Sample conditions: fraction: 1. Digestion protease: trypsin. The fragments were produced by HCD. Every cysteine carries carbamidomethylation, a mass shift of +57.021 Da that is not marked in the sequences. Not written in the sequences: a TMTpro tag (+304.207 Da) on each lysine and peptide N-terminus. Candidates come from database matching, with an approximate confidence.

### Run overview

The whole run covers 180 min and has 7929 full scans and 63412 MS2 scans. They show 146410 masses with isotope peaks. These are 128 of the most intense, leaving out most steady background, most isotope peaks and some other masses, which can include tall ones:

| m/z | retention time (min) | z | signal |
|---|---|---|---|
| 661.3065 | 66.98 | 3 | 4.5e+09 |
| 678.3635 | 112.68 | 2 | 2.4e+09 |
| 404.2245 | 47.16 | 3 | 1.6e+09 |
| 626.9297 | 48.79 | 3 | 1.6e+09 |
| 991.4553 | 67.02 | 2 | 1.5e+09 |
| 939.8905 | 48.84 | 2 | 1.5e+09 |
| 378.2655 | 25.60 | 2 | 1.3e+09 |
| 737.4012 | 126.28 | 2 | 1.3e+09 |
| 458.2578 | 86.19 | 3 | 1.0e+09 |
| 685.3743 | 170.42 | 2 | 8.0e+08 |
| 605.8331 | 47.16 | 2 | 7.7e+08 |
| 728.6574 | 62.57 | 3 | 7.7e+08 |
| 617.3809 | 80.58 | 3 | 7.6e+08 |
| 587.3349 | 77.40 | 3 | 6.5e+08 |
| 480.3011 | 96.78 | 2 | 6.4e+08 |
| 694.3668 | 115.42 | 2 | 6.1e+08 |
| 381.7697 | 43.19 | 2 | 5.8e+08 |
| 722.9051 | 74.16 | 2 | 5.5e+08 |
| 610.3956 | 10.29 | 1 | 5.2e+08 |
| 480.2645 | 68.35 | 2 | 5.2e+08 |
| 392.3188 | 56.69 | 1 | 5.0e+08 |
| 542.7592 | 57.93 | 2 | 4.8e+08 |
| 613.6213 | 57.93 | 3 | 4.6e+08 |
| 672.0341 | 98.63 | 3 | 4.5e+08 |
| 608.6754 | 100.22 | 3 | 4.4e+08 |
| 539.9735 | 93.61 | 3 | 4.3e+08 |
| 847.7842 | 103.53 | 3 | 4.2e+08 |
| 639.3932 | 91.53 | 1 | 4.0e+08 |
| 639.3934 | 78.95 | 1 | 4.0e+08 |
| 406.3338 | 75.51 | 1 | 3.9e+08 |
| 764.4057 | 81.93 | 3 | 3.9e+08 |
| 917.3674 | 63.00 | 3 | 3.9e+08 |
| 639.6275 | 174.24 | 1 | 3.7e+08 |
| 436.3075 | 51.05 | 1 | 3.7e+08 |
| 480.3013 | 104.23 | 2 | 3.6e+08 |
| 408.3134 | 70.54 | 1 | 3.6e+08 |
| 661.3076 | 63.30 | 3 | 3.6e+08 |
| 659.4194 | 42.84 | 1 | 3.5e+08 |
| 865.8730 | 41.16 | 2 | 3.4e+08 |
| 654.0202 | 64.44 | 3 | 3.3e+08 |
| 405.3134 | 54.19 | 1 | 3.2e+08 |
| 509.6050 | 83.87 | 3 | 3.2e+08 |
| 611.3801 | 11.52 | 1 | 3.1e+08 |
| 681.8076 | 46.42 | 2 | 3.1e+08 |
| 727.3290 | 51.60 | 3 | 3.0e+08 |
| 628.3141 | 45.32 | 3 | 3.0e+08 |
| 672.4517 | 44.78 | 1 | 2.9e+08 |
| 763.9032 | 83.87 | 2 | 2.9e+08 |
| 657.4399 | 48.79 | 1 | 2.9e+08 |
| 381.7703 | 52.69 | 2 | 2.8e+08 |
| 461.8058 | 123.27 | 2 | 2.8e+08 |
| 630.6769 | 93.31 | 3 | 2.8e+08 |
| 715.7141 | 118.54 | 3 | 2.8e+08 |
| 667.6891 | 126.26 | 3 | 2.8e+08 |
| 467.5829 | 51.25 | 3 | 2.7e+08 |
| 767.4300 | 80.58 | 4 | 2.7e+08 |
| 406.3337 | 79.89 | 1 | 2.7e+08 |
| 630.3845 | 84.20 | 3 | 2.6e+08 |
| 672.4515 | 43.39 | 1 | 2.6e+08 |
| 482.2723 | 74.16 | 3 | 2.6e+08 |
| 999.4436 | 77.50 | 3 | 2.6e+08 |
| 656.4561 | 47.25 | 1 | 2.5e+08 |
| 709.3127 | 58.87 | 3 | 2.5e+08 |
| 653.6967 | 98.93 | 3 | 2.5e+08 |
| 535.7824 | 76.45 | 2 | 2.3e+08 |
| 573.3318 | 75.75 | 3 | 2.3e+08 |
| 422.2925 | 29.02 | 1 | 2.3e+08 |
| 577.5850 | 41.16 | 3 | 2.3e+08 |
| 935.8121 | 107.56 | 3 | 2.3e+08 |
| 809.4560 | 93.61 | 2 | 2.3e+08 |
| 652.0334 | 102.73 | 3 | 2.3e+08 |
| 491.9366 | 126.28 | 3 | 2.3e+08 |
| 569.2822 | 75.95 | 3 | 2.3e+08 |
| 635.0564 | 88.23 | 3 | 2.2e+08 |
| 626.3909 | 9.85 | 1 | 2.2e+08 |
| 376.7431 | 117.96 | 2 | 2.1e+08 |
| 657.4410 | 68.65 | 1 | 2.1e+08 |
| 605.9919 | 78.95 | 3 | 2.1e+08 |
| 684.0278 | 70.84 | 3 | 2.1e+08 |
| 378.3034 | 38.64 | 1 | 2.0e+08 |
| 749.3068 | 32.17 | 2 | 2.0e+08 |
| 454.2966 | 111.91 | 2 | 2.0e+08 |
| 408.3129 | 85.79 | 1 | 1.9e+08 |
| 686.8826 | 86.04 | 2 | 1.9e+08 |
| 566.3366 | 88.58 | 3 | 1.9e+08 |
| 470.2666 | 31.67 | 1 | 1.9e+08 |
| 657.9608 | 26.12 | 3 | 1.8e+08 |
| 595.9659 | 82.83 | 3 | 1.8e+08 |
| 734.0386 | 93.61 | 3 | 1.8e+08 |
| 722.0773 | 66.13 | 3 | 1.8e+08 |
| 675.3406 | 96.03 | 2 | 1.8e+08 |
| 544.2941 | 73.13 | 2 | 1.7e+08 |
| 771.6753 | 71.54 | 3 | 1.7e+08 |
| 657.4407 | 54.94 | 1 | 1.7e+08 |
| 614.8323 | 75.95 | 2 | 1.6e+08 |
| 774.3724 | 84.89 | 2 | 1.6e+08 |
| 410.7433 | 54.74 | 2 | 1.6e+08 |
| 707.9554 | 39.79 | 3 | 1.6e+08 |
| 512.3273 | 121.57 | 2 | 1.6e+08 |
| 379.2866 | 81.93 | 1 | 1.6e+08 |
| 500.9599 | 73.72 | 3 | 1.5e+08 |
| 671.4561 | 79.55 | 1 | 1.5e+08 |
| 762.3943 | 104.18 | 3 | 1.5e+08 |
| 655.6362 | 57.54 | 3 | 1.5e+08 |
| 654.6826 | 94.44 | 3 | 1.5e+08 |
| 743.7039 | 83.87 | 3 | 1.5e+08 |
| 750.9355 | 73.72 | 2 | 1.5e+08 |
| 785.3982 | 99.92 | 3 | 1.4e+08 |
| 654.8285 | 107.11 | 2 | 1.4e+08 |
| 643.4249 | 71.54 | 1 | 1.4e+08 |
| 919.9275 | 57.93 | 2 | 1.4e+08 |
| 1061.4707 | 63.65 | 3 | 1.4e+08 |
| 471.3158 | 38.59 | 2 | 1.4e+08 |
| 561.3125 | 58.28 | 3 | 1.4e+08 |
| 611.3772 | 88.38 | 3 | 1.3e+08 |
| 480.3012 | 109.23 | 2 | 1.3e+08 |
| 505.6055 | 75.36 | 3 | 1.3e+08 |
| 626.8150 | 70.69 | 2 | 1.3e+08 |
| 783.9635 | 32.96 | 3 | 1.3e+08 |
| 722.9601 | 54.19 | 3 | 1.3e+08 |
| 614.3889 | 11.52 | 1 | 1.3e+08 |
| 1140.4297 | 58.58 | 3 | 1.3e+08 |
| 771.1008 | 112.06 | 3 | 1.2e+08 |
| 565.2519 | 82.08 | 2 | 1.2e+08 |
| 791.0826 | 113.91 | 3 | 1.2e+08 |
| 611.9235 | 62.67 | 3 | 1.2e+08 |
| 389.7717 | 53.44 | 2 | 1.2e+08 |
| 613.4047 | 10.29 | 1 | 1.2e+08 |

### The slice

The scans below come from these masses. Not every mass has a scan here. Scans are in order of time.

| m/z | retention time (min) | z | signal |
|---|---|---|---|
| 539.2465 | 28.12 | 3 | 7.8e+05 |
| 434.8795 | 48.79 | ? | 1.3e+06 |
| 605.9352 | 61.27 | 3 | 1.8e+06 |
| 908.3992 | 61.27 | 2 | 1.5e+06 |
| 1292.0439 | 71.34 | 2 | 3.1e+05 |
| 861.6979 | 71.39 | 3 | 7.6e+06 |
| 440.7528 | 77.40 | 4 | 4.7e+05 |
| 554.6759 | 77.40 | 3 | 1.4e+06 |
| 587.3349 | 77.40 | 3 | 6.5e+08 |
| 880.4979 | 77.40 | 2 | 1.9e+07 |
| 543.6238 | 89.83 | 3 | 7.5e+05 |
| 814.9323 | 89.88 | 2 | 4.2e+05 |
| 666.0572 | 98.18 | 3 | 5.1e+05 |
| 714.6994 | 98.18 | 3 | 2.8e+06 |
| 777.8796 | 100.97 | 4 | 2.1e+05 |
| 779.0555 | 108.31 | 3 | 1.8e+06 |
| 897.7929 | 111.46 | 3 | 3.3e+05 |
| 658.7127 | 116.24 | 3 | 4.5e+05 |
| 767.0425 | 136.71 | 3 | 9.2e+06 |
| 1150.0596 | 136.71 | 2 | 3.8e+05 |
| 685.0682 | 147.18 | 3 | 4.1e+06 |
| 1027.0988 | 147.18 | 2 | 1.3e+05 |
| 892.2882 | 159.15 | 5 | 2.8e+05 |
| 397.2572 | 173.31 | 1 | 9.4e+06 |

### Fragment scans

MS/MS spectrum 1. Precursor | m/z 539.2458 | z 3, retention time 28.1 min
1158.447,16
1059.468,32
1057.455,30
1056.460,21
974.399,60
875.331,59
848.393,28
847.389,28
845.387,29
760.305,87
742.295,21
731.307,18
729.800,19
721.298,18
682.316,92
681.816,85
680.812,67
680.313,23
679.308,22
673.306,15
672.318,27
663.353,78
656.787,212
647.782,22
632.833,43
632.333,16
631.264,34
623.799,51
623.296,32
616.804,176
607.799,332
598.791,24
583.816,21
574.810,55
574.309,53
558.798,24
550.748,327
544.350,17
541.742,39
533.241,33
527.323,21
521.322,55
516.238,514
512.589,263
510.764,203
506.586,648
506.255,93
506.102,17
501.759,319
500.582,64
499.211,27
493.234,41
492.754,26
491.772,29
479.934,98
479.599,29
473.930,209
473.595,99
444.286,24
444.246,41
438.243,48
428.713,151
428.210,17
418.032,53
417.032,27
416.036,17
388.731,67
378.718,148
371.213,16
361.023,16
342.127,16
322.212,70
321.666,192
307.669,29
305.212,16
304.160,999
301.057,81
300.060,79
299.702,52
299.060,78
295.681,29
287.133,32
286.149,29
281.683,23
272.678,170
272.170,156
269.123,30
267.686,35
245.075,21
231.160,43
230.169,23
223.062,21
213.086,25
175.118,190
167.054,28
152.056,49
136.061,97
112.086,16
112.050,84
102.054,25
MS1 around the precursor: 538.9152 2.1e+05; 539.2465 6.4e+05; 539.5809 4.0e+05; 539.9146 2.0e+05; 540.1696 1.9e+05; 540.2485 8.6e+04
Putative peptide: RT[Phospho]VDEDPDER - high
Ion assignments: 175.118 = y1 | 304.160 = y2 | 516.238 = y4 | 631.264 = y5 | 760.305 = y6 | 875.331 = y7 | 974.399 = y8 | 231.160 = b1²⁺ | 321.666 = b2²⁺ | 428.713 = b4²⁺ | 493.234 = b5²⁺ | 550.748 = b6²⁺ | 656.787 = b8²⁺ | 286.149 = y2-H2O | 287.133 = y2-NH3 | 499.211 = y4-NH3 | 742.295 = y6-H2O | 544.350 = b2-H3PO4 | 272.678 = b2-H3PO4²⁺ | 322.212 = b3-H3PO4²⁺ | 444.246 = b5-H3PO4²⁺ | 501.759 = b6-H3PO4²⁺ | 541.742 = b6-H2O²⁺ | 607.799 = b8-H3PO4²⁺ | 647.782 = b8-H2O²⁺ | 672.318 = b9-H3PO4²⁺ | 506.586 = p-H3PO4³⁺ | 533.241 = p-H2O³⁺ | 213.086 = int(DP) | 245.075 = int(DE) | 342.127 = int(EDP) | 102.054 = Imm-E | 112.086 = Imm-R-NH3 | 305.212 = tag ion

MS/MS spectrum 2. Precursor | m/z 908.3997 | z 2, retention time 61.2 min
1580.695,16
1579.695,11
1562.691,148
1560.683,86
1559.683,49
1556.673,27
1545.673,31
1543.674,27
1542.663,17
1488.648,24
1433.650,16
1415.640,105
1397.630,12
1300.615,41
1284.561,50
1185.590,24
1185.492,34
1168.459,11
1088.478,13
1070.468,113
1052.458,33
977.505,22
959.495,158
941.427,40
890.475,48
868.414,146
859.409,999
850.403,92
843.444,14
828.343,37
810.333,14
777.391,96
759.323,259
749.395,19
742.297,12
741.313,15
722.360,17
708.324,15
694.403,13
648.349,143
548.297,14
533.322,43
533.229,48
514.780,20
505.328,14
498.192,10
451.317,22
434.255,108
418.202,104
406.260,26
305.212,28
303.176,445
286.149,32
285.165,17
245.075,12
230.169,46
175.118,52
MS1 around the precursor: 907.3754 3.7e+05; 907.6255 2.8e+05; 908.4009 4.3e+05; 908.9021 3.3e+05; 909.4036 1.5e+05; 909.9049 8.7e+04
Putative peptide: EVDEIS[Phospho]PEDDQR - high
Ion assignments: 175.118 = y1 | 303.176 = y2 | 418.202 = y3 | 533.229 = y4 | 759.323 = y6 | 434.255 = b1 | 533.322 = b2 | 648.349 = b3 | 777.391 = b4 | 890.475 = b5 | 285.165 = y2-H2O | 286.149 = y2-NH3 | 741.313 = y6-H2O | 742.297 = y6-NH3 | 828.343 = y7-H3PO4 | 941.427 = y8-H3PO4 | 1070.468 = y9-H3PO4 | 1185.492 = y10-H3PO4 | 1284.561 = y11-H3PO4 | 959.495 = b6-H3PO4 | 1185.590 = b8-H3PO4 | 1300.615 = b9-H3PO4 | 1415.640 = b10-H3PO4 | 406.260 = a1 | 505.328 = a2 | 749.395 = a4 | 859.409 = p-H3PO4²⁺ | 245.075 = int(DE) | 305.212 = tag ion

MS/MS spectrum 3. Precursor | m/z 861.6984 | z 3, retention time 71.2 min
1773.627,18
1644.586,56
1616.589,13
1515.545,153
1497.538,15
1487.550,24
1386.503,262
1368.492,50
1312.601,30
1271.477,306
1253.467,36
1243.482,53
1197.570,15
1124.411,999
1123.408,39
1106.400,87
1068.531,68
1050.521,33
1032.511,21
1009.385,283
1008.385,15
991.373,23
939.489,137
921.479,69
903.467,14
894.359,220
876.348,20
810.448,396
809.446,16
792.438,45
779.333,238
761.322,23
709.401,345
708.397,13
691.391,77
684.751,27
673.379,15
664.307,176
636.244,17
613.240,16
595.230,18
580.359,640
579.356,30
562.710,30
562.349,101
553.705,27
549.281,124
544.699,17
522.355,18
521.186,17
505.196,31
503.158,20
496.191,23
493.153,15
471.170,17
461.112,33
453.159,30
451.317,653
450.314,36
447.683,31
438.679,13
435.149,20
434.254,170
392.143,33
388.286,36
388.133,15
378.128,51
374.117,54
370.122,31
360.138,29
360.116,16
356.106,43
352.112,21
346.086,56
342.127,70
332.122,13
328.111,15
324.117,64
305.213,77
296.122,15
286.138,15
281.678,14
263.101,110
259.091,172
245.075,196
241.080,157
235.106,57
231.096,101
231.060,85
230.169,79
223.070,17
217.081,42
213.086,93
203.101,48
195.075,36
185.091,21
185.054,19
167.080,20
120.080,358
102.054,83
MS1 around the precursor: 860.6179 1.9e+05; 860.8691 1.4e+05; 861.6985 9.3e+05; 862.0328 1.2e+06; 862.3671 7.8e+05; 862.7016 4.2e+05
Putative peptide: EDDDDDDFDEEETEEK - high
Ion assignments: 451.317 = y1 | 580.359 = y2 | 709.401 = y3 | 810.448 = y4 | 939.489 = y5 | 1068.531 = y6 | 1197.570 = y7 | 1312.601 = y8 | 434.254 = b1 | 549.281 = b2 | 664.307 = b3 | 779.333 = b4 | 894.359 = b5 | 1009.385 = b6 | 1124.411 = b7 | 1271.477 = b8 | 1386.503 = b9 | 1515.545 = b10 | 1644.586 = b11 | 1773.627 = b12 | 562.349 = y2-H2O | 281.678 = y2-H2O²⁺ | 691.391 = y3-H2O | 792.438 = y4-H2O | 921.479 = y5-H2O | 1050.521 = y6-H2O | 761.322 = b4-H2O | 876.348 = b5-H2O | 991.373 = b6-H2O | 1106.400 = b7-H2O | 1253.467 = b8-H2O | 1368.492 = b9-H2O | 1497.538 = b10-H2O | 1243.482 = a8 | 1487.550 = a10 | 1616.589 = a11 | 203.101 = int(ET-CO) | 213.086 = int(ET-H2O) | 217.081 = int(DE-CO) | 231.060 = int(DD) | 231.096 = int(ET) | 235.106 = int(DF-CO) | 241.080 = int(EE-H2O) | 245.075 = int(DE) | 259.091 = int(EE) | 263.101 = int(DF) | 342.127 = int(EET-H2O) | 346.086 = int(DDD) | 356.106 = int(DEE-H2O) | 360.138 = int(EET) | 370.122 = int(EEE-H2O) | 374.117 = int(DEE) | 378.128 = int(DDF) | 388.133 = int(EEE) | 392.143 = int(FDE) | 461.112 = int(DDDD) | 493.153 = int(DDDF) | 503.158 = int(DEEE) | 521.186 = int(FDEE) | 102.054 = Imm-E | 120.080 = Imm-F | 305.213 = tag ion

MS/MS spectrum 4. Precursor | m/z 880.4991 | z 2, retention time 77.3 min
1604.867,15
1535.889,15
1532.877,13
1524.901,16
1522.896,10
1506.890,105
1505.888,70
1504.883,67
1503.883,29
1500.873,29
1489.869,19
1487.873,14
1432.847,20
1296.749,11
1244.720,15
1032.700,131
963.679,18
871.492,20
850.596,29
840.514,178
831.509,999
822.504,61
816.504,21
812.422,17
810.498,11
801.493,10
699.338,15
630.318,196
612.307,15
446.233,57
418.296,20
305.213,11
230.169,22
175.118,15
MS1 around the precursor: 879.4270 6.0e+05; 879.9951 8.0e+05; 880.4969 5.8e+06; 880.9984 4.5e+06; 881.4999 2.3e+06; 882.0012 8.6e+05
Putative peptide: LKLS[Phospho]PSPSSR - high
Ion assignments: 175.118 = y1 | 446.233 = y4 | 630.318 = y6 | 418.296 = b1 | 850.596 = b2 | 963.679 = b3 | 612.307 = y6-H2O | 699.338 = y7-H3PO4 | 812.422 = y8-H3PO4 | 1244.720 = y9-H3PO4 | 1032.700 = b4-H3PO4 | 1296.749 = b6-H2O | 831.509 = p-H3PO4²⁺ | 871.492 = p-H2O²⁺ | 305.213 = tag ion

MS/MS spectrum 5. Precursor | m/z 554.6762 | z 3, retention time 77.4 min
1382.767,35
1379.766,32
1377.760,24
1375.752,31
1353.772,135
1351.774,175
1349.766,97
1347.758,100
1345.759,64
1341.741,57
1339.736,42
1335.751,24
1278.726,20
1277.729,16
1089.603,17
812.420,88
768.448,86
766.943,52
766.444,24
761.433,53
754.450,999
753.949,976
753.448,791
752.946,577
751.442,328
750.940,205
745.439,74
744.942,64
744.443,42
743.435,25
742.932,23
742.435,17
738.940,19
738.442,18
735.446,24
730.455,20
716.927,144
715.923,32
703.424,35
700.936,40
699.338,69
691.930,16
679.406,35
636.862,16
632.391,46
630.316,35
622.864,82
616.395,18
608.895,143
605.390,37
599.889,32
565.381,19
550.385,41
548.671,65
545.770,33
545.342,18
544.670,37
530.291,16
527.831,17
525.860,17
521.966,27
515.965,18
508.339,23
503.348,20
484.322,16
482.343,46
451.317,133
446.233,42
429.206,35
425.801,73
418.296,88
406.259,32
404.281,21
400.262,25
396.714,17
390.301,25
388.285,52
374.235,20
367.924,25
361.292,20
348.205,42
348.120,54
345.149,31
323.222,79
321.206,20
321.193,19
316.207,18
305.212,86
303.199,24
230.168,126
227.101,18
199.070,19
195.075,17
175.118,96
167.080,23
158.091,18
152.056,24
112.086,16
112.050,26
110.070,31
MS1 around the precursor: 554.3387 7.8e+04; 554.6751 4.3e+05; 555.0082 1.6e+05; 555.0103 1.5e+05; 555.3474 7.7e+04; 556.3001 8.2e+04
Putative peptide: LKLS[Dehydrated]PSPSSR - very low
Ion assignments: 175.118 = y1 | 446.233 = y4 | 630.316 = y6 | 699.338 = y7 | 812.420 = y8 | 622.864 = y9²⁺ | 418.296 = b1 | 425.801 = b2²⁺ | 482.343 = b3²⁺ | 565.381 = b5²⁺ | 608.895 = b6²⁺ | 700.936 = b8²⁺ | 158.091 = y1-NH3 | 429.206 = y4-NH3 | 508.339 = b4-NH3²⁺ | 599.889 = b6-H2O²⁺ | 691.930 = b8-H2O²⁺ | 735.446 = b9-H2O²⁺ | 390.301 = a1 | 548.671 = p-H2O³⁺ | 112.086 = Imm-R-NH3 | 305.212 = tag ion

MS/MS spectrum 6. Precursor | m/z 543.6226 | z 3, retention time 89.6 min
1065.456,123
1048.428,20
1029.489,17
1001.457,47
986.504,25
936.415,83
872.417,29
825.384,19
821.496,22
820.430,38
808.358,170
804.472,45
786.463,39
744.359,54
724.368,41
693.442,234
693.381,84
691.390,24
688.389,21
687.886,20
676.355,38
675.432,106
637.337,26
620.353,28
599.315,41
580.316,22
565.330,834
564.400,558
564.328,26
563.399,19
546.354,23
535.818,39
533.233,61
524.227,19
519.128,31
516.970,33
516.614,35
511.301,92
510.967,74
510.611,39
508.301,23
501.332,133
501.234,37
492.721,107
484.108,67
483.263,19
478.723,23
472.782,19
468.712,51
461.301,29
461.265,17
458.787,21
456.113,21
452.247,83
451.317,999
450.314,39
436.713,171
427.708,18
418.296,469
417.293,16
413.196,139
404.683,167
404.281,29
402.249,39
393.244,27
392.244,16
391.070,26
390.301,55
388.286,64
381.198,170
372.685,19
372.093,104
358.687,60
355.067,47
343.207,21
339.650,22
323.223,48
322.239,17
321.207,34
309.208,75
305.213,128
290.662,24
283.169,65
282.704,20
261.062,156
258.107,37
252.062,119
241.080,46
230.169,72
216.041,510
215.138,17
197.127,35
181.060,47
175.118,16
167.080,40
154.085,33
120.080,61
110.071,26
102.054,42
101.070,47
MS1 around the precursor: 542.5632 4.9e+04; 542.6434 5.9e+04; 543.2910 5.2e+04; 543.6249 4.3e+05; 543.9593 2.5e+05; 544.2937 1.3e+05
Putative peptide: LM[Oxidation]Y[Phospho]QELK - high
Ion assignments: 451.317 = y1 | 564.400 = y2 | 282.704 = y2²⁺ | 693.442 = y3 | 821.496 = y4 | 418.296 = b1 | 565.330 = b2 | 808.358 = b3 | 936.415 = b4 | 1065.456 = b5 | 675.432 = y3-H2O | 804.472 = y4-NH3 | 402.249 = y4-H2O²⁺ | 501.332 = b2-CH4SO | 744.359 = b3-CH4SO | 872.417 = b4-CH4SO | 1001.457 = b5-CH4SO | 1048.428 = b5-NH3 | 390.301 = a1 | 510.967 = p-H3PO4³⁺ | 258.107 = int(QE) | 372.093 = int(Y[Phospho]Q) | 391.070 = int(M[Oxidation]Y[Phospho]) | 519.128 = int(M[Oxidation]Y[Phospho]Q) | 101.070 = Imm-Q | 102.054 = Imm-E | 216.041 = Imm-Y(ph) | 305.213 = tag ion | 511.301 = p-H3PO4³⁺ isotope

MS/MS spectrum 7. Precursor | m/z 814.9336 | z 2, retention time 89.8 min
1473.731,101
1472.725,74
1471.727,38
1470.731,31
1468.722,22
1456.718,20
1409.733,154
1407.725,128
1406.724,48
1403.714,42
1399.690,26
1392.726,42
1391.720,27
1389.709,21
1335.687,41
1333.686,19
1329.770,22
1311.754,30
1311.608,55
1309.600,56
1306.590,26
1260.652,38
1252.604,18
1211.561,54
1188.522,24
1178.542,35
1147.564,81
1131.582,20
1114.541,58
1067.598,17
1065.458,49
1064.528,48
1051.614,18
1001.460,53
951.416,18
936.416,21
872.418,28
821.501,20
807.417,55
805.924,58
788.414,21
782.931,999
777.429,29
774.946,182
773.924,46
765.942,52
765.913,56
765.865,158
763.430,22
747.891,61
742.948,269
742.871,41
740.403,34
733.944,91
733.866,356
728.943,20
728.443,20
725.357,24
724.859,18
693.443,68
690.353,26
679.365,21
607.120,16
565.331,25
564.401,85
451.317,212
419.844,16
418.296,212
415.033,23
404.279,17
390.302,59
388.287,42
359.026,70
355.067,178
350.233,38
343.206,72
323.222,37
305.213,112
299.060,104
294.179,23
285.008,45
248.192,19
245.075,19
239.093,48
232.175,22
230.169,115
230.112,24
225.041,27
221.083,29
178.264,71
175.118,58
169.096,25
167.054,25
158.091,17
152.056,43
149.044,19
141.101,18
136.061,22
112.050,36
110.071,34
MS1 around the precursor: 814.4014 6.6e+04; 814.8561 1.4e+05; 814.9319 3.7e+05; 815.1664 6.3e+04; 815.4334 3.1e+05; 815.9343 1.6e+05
The same neutral mass as scan 6, at another charge and at about the same time. Shared peaks include scan 6's b1, b2, b4, b5, y1, y2, y3 and y4.
Putative peptide: LM[Oxidation]Y[Phospho]QELK - high
Ion assignments: 451.317 = y1 | 564.401 = y2 | 693.443 = y3 | 821.501 = y4 | 1064.528 = y5 | 1211.561 = y6 | 418.296 = b1 | 565.331 = b2 | 936.416 = b4 | 1065.458 = b5 | 1178.542 = b6 | 1147.564 = y6-CH4SO | 872.418 = b4-CH4SO | 1001.460 = b5-CH4SO | 1114.541 = b6-CH4SO | 390.302 = a1 | 765.942 = p-H3PO4²⁺ | 782.931 = p-CH4SO²⁺ | 805.924 = p-H2O²⁺ | 305.213 = tag ion

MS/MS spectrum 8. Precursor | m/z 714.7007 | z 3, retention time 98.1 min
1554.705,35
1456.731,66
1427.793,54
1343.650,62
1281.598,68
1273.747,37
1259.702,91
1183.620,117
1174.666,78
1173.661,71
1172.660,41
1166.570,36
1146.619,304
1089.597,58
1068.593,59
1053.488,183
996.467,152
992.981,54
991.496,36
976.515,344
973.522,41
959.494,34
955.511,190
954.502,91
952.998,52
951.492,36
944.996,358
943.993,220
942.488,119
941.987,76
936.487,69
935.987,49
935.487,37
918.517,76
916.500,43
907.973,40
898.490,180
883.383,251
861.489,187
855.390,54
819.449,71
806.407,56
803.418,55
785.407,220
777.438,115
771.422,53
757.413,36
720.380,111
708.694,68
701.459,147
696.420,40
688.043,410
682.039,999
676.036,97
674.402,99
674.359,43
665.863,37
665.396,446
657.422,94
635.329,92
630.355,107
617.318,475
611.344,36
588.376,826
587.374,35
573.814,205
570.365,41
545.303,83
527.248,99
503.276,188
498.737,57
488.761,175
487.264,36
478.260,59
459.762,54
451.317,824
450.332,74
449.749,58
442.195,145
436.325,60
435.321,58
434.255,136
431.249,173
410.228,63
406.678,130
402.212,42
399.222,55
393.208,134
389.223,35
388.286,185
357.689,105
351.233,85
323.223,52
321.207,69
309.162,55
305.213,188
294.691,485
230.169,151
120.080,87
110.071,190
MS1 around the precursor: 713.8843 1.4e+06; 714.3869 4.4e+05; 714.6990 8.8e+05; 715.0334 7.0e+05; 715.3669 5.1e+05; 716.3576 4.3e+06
Putative peptide: ES[Phospho]NPALGIDCLHK - high
Ion assignments: 451.317 = y1 | 588.376 = y2 | 294.691 = y2²⁺ | 701.459 = y3 | 351.233 = y3²⁺ | 861.489 = y4 | 431.249 = y4²⁺ | 976.515 = y5 | 488.761 = y5²⁺ | 1089.597 = y6 | 545.303 = y6²⁺ | 1146.619 = y7 | 573.814 = y7²⁺ | 1259.702 = y8 | 630.355 = y8²⁺ | 1427.793 = y10 | 771.422 = y11²⁺ | 434.255 = b1 | 883.383 = b5 | 996.467 = b6 | 1053.488 = b7 | 1166.570 = b8 | 1281.598 = b9 | 1554.705 = b11 | 570.365 = y2-H2O | 959.494 = y5-NH3 | 503.276 = b2-H3PO4 | 617.318 = b3-H3PO4 | 785.407 = b5-H3PO4 | 898.490 = b6-H3PO4 | 955.511 = b7-H3PO4 | 1068.593 = b8-H3PO4 | 1183.620 = b9-H3PO4 | 1343.650 = b10-H3PO4 | 1456.731 = b11-H3PO4 | 855.390 = a5 | 682.039 = p-H3PO4³⁺ | 708.694 = p-H2O³⁺ | 399.222 = int(LGID) | 110.071 = Imm-H | 305.213 = tag ion

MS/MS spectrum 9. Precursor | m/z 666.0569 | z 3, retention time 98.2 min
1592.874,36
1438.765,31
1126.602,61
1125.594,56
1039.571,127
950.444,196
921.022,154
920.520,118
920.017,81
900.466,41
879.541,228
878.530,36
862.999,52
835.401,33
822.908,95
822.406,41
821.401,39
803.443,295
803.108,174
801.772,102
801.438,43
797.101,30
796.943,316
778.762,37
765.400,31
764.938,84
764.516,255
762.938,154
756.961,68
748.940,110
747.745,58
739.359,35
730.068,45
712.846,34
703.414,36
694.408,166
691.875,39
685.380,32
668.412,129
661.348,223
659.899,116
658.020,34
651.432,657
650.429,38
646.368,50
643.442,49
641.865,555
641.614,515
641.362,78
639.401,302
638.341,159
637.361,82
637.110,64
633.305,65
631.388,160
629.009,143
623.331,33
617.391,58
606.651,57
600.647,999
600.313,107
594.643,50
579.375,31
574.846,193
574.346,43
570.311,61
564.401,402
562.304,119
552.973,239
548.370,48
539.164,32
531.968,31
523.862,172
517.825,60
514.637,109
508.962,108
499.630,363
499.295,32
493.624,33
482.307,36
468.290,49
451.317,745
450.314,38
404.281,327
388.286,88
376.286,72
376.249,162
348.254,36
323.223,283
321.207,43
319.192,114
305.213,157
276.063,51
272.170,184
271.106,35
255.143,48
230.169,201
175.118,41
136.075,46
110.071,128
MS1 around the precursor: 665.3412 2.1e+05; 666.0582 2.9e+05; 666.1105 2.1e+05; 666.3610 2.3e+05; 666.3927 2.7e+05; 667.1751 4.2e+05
Putative peptide: VPLKPY[Phospho]AAPVPR - low
Ion assignments: 175.118 = y1 | 272.170 = y2 | 468.290 = y4 | 950.444 = y8 | 691.875 = y9²⁺ | 1592.874 = y11 | 796.943 = y11²⁺ | 404.281 = b1 | 523.862 = b4²⁺ | 764.938 = b8²⁺ | 862.999 = b10²⁺ | 255.143 = y2-NH3 | 376.286 = a1 | 136.075 = Imm-Y | 305.213 = tag ion

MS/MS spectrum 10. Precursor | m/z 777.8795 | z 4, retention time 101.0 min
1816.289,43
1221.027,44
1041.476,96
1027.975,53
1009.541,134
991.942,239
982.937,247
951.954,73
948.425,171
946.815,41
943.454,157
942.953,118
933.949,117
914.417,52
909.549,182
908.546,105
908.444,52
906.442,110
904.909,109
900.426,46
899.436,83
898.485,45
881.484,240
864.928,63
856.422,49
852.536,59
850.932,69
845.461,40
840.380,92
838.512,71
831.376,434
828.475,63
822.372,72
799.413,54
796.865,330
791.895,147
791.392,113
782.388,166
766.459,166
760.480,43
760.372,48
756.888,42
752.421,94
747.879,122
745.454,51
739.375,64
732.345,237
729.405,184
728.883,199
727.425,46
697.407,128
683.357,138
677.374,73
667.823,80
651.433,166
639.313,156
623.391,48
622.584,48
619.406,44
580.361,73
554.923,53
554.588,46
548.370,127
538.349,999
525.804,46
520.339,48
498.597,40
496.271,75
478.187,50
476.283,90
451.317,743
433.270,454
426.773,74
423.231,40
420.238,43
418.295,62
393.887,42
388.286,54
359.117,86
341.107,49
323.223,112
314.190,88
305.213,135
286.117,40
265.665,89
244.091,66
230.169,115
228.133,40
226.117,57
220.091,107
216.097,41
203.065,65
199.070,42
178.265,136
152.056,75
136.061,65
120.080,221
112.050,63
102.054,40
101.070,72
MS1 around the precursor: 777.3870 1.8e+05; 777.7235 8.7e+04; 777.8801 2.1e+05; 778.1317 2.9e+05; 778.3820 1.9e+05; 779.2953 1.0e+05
Putative peptide: KDS[Phospho]EEGEESFSSVQDDLSK - fairly high
Ion assignments: 451.317 = y1 | 538.349 = y2 | 651.433 = y3 | 766.459 = y4 | 881.484 = y5 | 1009.541 = y6 | 852.536 = b2 | 426.773 = b2²⁺ | 639.313 = b5²⁺ | 667.823 = b6²⁺ | 732.345 = b7²⁺ | 796.865 = b8²⁺ | 840.380 = b9²⁺ | 520.339 = y2-H2O | 496.271 = y6-H2O²⁺ | 525.804 = b4-H3PO4²⁺ | 683.357 = b7-H3PO4²⁺ | 747.879 = b8-H3PO4²⁺ | 791.392 = b9-H3PO4²⁺ | 831.376 = b9-H2O²⁺ | 864.928 = b10-H3PO4²⁺ | 904.909 = b10-H2O²⁺ | 908.444 = b11-H3PO4²⁺ | 948.425 = b11-H2O²⁺ | 951.954 = b12-H3PO4²⁺ | 991.942 = b12-H2O²⁺ | 1041.476 = b13-H2O²⁺ | 1221.027 = b16-NH3²⁺ | 216.097 = int(QD-CO) | 228.133 = int(VQ) | 244.091 = int(QD) | 359.117 = int(QDD) | 101.070 = Imm-Q | 102.054 = Imm-E | 120.080 = Imm-F | 305.213 = tag ion | 791.895 = b9-H3PO4²⁺ isotope

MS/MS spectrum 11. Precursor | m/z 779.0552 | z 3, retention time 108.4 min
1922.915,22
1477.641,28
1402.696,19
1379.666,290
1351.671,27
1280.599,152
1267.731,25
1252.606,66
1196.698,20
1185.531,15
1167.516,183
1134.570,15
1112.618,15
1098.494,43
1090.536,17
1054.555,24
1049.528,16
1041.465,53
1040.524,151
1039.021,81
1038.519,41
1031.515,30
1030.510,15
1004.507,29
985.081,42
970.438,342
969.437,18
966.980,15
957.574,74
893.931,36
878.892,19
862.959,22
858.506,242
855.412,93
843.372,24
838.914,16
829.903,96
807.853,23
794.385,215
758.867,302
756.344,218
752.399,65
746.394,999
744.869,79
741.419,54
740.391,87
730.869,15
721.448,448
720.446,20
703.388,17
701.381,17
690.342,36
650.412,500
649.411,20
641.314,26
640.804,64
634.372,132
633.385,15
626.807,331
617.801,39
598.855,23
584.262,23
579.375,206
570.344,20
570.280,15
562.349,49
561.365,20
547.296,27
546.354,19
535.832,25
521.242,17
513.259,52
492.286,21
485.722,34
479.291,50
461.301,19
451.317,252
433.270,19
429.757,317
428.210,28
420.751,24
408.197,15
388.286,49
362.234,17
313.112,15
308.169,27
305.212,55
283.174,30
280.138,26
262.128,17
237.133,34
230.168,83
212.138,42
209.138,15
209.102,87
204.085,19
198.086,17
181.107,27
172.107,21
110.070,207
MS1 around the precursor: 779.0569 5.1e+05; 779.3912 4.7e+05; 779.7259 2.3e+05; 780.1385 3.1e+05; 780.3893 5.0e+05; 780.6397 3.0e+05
Putative peptide: QISRPS[Phospho]AAGINLMIGS[Phospho]VR isolated at M+1 - very low; QISRPS[Phospho]AAGIN[Deamidated]LMIGS[Phospho]VR - very low
A deamidated peptide is hard to tell from a heavier isotope of the unmodified one.
Ion assignments (best match): 855.412 = y7 | 428.210 = y7²⁺ | 570.280 = y10²⁺ | 641.314 = y12²⁺ | 433.270 = b1 | 546.354 = b2 | 633.385 = b3 | 172.107 = y3-H3PO4²⁺ | 1112.618 = y11-H3PO4 | 1267.731 = b10-H3PO4 | 634.372 = b10-H3PO4²⁺ | 305.212 = tag ion

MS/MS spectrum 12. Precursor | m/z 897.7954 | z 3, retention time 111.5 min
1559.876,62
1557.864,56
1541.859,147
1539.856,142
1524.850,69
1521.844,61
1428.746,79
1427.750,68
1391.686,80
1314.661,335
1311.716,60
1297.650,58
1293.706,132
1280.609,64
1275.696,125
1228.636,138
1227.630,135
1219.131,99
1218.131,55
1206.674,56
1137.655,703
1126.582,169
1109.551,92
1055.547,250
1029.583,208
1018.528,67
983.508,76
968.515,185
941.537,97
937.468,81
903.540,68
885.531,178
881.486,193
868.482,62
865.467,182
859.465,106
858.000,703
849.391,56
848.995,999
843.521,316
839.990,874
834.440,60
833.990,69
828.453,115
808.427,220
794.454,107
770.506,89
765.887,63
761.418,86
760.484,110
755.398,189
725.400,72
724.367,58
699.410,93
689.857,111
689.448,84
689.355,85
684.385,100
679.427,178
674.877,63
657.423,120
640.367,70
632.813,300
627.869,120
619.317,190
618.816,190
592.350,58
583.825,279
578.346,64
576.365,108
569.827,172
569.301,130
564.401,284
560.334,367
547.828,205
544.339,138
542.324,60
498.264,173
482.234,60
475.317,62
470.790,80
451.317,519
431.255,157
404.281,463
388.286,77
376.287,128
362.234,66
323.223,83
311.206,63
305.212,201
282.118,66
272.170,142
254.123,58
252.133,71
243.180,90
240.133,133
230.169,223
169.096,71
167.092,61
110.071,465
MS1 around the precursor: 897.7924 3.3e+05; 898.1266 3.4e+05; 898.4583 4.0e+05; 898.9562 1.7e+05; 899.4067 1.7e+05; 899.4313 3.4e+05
Putative peptide: GS[Phospho]IILDSGHLSTASSSDDLK - high
Ion assignments: 451.317 = y1 | 564.401 = y2 | 679.427 = y3 | 794.454 = y4 | 881.486 = y5 | 968.515 = y6 | 1055.547 = y7 | 1126.582 = y8 | 1227.630 = y9 | 1314.661 = y10 | 1427.750 = y11 | 362.234 = b1 | 755.398 = b4 | 868.482 = b5 | 983.508 = b6 | 632.813 = b9²⁺ | 689.355 = b10²⁺ | 431.255 = b2-H3PO4 | 544.339 = b3-H3PO4 | 657.423 = b4-H3PO4 | 770.506 = b5-H3PO4 | 885.531 = b6-H3PO4 | 1029.583 = b8-H3PO4 | 1109.551 = b8-H2O | 583.825 = b9-H3PO4²⁺ | 640.367 = b10-H3PO4²⁺ | 282.118 = int(SGH) | 110.071 = Imm-H | 305.212 = tag ion | 689.857 = b10²⁺ isotope | 1228.636 = y9 isotope | 1428.746 = y11 isotope

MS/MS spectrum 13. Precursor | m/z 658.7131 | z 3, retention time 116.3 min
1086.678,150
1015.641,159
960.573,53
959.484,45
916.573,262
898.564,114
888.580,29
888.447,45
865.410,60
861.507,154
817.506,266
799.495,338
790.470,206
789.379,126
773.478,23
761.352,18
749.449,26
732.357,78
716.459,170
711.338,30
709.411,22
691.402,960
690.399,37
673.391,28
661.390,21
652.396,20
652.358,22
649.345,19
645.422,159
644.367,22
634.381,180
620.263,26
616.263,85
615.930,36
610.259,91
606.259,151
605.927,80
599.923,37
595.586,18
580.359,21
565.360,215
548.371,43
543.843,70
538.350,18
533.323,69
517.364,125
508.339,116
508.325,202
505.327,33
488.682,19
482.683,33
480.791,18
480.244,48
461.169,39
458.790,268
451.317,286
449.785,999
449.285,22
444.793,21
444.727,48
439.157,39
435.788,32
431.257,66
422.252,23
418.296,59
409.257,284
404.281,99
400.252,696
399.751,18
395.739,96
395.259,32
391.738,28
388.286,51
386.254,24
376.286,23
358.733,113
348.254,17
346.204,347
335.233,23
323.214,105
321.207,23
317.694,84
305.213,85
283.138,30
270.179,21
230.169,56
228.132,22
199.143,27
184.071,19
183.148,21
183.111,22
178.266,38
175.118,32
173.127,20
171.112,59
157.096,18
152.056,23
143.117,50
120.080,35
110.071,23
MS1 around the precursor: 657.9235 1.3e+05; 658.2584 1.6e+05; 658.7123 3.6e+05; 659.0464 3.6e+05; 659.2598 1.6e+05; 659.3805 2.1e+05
Putative peptide: VLQATVVAVGS[Phospho]GGK - high
Ion assignments: 451.317 = y1 | 508.339 = y2 | 565.360 = y3 | 732.357 = y4 | 789.379 = y5 | 888.447 = y6 | 444.727 = y6²⁺ | 959.484 = y7 | 480.244 = y7²⁺ | 404.281 = b1 | 517.364 = b2 | 645.422 = b3 | 716.459 = b4 | 817.506 = b5 | 916.573 = b6 | 1015.641 = b7 | 1086.678 = b8 | 634.381 = y4-H3PO4 | 317.694 = y4-H3PO4²⁺ | 691.402 = y5-H3PO4 | 346.204 = y5-H3PO4²⁺ | 790.470 = y6-H3PO4 | 395.739 = y6-H3PO4²⁺ | 861.507 = y7-H3PO4 | 431.257 = y7-H3PO4²⁺ | 960.573 = y8-H3PO4 | 480.791 = y8-H3PO4²⁺ | 799.495 = b5-H2O | 898.564 = b6-H2O | 376.286 = a1 | 888.580 = a6 | 143.117 = int(VA-CO) | 157.096 = int(VG) | 171.112 = int(VA) | 199.143 = int(VV) | 228.132 = int(AVG) | 270.179 = int(VVA) | 305.213 = tag ion

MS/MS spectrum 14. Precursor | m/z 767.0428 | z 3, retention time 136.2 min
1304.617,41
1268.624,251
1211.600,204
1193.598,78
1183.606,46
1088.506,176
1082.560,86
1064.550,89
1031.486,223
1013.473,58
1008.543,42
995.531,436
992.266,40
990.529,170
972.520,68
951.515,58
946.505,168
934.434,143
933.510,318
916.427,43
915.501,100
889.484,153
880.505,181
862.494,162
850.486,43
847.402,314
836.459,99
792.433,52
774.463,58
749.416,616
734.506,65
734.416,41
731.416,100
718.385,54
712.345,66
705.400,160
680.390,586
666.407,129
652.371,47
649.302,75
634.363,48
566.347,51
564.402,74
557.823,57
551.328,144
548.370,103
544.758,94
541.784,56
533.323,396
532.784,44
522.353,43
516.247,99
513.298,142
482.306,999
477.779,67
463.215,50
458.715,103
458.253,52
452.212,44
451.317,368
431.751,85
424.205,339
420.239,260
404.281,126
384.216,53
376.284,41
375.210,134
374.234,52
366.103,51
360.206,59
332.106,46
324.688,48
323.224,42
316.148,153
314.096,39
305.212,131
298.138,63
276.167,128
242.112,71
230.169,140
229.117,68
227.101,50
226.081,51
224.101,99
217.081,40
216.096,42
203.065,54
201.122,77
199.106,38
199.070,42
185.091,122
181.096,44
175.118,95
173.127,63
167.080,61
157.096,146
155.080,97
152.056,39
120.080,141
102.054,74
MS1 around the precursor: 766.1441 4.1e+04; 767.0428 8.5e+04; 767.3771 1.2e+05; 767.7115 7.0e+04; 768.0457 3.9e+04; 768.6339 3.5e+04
Putative peptide: DLFSLDSEGPSPTS[Phospho]PPLR - high
Ion assignments: 175.118 = y1 | 482.306 = y4 | 649.302 = y5 | 847.402 = y7 | 424.205 = y7²⁺ | 934.434 = y8 | 1031.486 = y9 | 516.247 = y9²⁺ | 1088.506 = y10 | 544.758 = y10²⁺ | 420.239 = b1 | 533.323 = b2 | 680.390 = b3 | 880.505 = b5 | 995.531 = b6 | 1082.560 = b7 | 1211.600 = b8 | 1268.624 = b9 | 551.328 = y5-H3PO4 | 276.167 = y5-H3PO4²⁺ | 316.148 = y5-H2O²⁺ | 652.371 = y6-H3PO4 | 836.459 = y8-H3PO4 | 916.427 = y8-H2O | 458.715 = y8-H2O²⁺ | 933.510 = y9-H3PO4 | 1013.473 = y9-H2O | 990.529 = y10-H3PO4 | 749.416 = b4-H2O | 862.494 = b5-H2O | 1064.550 = b7-H2O | 1193.598 = b8-H2O | 1183.606 = a8 | 155.080 = int(GP) | 157.096 = int(PS-CO) | 167.080 = int(PS-H2O) | 173.127 = int(SL-CO) | 181.096 = int(PT-H2O) | 185.091 = int(PS) | 199.070 = int(SE-H2O) | 199.106 = int(PT) | 201.122 = int(SL) | 203.065 = int(DS) | 217.081 = int(SE) | 224.101 = int(GPS-H2O) | 229.117 = int(LD) | 242.112 = int(GPS) | 314.096 = int(DSE-H2O) | 332.106 = int(DSE) | 366.103 = int(PTS[Phospho]) | 463.215 = int(FSLD) | 102.054 = Imm-E | 120.080 = Imm-F | 305.212 = tag ion

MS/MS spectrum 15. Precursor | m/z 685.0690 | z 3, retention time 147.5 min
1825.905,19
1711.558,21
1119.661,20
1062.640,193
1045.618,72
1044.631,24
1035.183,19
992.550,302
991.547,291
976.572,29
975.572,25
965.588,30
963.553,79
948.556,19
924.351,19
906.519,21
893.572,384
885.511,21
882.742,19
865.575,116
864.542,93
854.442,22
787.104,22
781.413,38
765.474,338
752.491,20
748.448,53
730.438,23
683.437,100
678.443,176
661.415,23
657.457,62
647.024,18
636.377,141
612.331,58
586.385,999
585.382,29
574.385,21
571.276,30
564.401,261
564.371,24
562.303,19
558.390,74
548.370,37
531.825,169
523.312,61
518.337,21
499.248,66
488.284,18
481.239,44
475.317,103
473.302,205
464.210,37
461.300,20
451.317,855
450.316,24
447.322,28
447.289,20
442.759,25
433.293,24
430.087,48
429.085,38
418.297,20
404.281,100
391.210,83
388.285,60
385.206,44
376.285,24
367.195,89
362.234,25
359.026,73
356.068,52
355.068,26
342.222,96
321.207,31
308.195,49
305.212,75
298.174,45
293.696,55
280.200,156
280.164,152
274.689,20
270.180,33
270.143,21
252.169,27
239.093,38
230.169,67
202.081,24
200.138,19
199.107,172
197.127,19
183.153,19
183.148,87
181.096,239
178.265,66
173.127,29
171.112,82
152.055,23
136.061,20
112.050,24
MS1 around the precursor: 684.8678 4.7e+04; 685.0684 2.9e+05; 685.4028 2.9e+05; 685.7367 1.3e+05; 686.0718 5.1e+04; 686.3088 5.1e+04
Putative peptide: VS[Phospho]LPPIPTVSNIK - high
Ion assignments: 451.317 = y1 | 564.401 = y2 | 678.443 = y3 | 765.474 = y4 | 864.542 = y5 | 965.588 = y6 | 1062.640 = y7 | 531.825 = y7²⁺ | 404.281 = b1 | 571.276 = b2 | 781.413 = b4 | 991.547 = b6 | 661.415 = y3-NH3 | 748.448 = y4-NH3 | 948.556 = y6-NH3 | 1044.631 = y7-H2O | 1045.618 = y7-NH3 | 523.312 = y7-NH3²⁺ | 473.302 = b2-H3PO4 | 586.385 = b3-H3PO4 | 683.437 = b4-H3PO4 | 893.572 = b6-H3PO4 | 376.285 = a1 | 963.553 = a6 | 171.112 = int(PT-CO) | 181.096 = int(PT-H2O) | 199.107 = int(PT) | 202.081 = int(SN) | 280.164 = int(PTV-H2O) | 298.174 = int(PTV) | 308.195 = int(LPP) | 385.206 = int(PTVS) | 499.248 = int(PTVSN) | 612.331 = int(PTVSNI) | 305.212 = tag ion | 992.550 = b6 isotope

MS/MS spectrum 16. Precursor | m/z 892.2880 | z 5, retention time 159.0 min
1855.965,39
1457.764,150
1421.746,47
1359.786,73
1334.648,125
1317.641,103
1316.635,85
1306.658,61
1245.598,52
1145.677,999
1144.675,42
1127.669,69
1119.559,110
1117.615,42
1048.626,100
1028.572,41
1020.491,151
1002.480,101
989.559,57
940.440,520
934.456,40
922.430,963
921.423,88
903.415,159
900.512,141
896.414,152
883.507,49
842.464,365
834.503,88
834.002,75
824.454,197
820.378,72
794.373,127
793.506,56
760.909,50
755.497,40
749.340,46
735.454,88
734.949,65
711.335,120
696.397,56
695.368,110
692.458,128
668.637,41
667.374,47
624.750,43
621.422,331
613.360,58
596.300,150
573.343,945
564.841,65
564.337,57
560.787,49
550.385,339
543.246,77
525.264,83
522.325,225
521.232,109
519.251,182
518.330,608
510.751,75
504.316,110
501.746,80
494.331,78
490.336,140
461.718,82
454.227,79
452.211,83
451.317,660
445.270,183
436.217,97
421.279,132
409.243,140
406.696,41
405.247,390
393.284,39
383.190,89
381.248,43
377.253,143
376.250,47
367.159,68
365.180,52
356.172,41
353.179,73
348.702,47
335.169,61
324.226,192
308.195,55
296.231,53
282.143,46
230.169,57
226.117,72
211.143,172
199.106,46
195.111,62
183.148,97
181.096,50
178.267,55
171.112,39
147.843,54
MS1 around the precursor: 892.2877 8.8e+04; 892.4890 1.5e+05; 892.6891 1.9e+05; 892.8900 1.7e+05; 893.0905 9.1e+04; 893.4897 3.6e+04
Putative peptide: AS[Phospho]PATQPPPLLPPSTPGPDATVVGSAPTPLLPPSATAAVK - fairly high
Ion assignments: 451.317 = y1 | 550.385 = y2 | 621.422 = y3 | 692.458 = y4 | 793.506 = y5 | 1048.626 = y8 | 1145.677 = y9 | 573.343 = y9²⁺ | 734.949 = y12²⁺ | 834.002 = y14²⁺ | 376.250 = b1 | 543.246 = b2 | 711.335 = b4 | 940.440 = b6 | 1457.764 = b11 | 1127.669 = y9-H2O | 564.337 = y9-H2O²⁺ | 445.270 = b2-H3PO4 | 613.360 = b4-H3PO4 | 794.373 = b5-H2O | 842.464 = b6-H3PO4 | 922.430 = b6-H2O | 1359.786 = b11-H3PO4 | 171.112 = int(AV) | 181.096 = int(TP-H2O) | 183.148 = int(PL-CO) | 195.111 = int(PP) | 199.106 = int(TP) | 211.143 = int(PL) | 226.117 = int(QP) | 282.143 = int(PPS) | 308.195 = int(PPL) | 324.226 = int(PLL) | 353.179 = int(TPGP) | 367.159 = int(PGPD) | 383.190 = int(PPST) | 405.247 = int(PPPL) | 409.243 = int(PTPL) | 421.279 = int(PPLL) | 454.227 = int(PPSAT) | 518.330 = int(PPPLL) | 522.325 = int(PTPLL) | 525.264 = int(PPSATA) | 564.841 = y9-H2O²⁺ isotope | 735.454 = y12²⁺ isotope | 834.503 = y14²⁺ isotope

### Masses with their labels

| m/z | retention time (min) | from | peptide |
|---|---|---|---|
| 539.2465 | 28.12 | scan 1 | RT[Phospho]VDEDPDER |
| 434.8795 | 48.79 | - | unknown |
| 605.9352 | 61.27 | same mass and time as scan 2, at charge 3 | EVDEIS[Phospho]PEDDQR |
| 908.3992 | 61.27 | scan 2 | EVDEIS[Phospho]PEDDQR |
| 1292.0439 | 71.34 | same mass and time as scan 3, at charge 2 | EDDDDDDFDEEETEEK |
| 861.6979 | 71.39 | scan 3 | EDDDDDDFDEEETEEK |
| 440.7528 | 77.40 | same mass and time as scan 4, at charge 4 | LKLS[Phospho]PSPSSR |
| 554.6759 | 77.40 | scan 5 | LKLS[Dehydrated]PSPSSR (only a guess) |
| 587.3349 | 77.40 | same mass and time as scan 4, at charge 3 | LKLS[Phospho]PSPSSR |
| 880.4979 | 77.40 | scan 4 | LKLS[Phospho]PSPSSR |
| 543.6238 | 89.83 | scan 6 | LM[Oxidation]Y[Phospho]QELK |
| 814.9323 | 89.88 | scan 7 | LM[Oxidation]Y[Phospho]QELK |
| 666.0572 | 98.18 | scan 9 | VPLKPY[Phospho]AAPVPR (uncertain) |
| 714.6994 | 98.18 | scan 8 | ES[Phospho]NPALGIDCLHK |
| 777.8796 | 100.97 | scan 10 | KDS[Phospho]EEGEESFSSVQDDLSK |
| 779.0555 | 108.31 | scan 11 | QISRPS[Phospho]AAGINLMIGS[Phospho]VR isolated at M+1 (only a guess) |
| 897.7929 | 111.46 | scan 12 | GS[Phospho]IILDSGHLSTASSSDDLK |
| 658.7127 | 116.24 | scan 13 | VLQATVVAVGS[Phospho]GGK |
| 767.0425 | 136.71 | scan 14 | DLFSLDSEGPSPTS[Phospho]PPLR |
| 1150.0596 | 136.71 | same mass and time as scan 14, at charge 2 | DLFSLDSEGPSPTS[Phospho]PPLR |
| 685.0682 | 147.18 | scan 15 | VS[Phospho]LPPIPTVSNIK |
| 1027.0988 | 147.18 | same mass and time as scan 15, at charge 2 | VS[Phospho]LPPIPTVSNIK |
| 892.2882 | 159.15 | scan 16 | AS[Phospho]PATQPPPLLPPSTPGPDATVVGSAPTPLLPPSATAAVK |
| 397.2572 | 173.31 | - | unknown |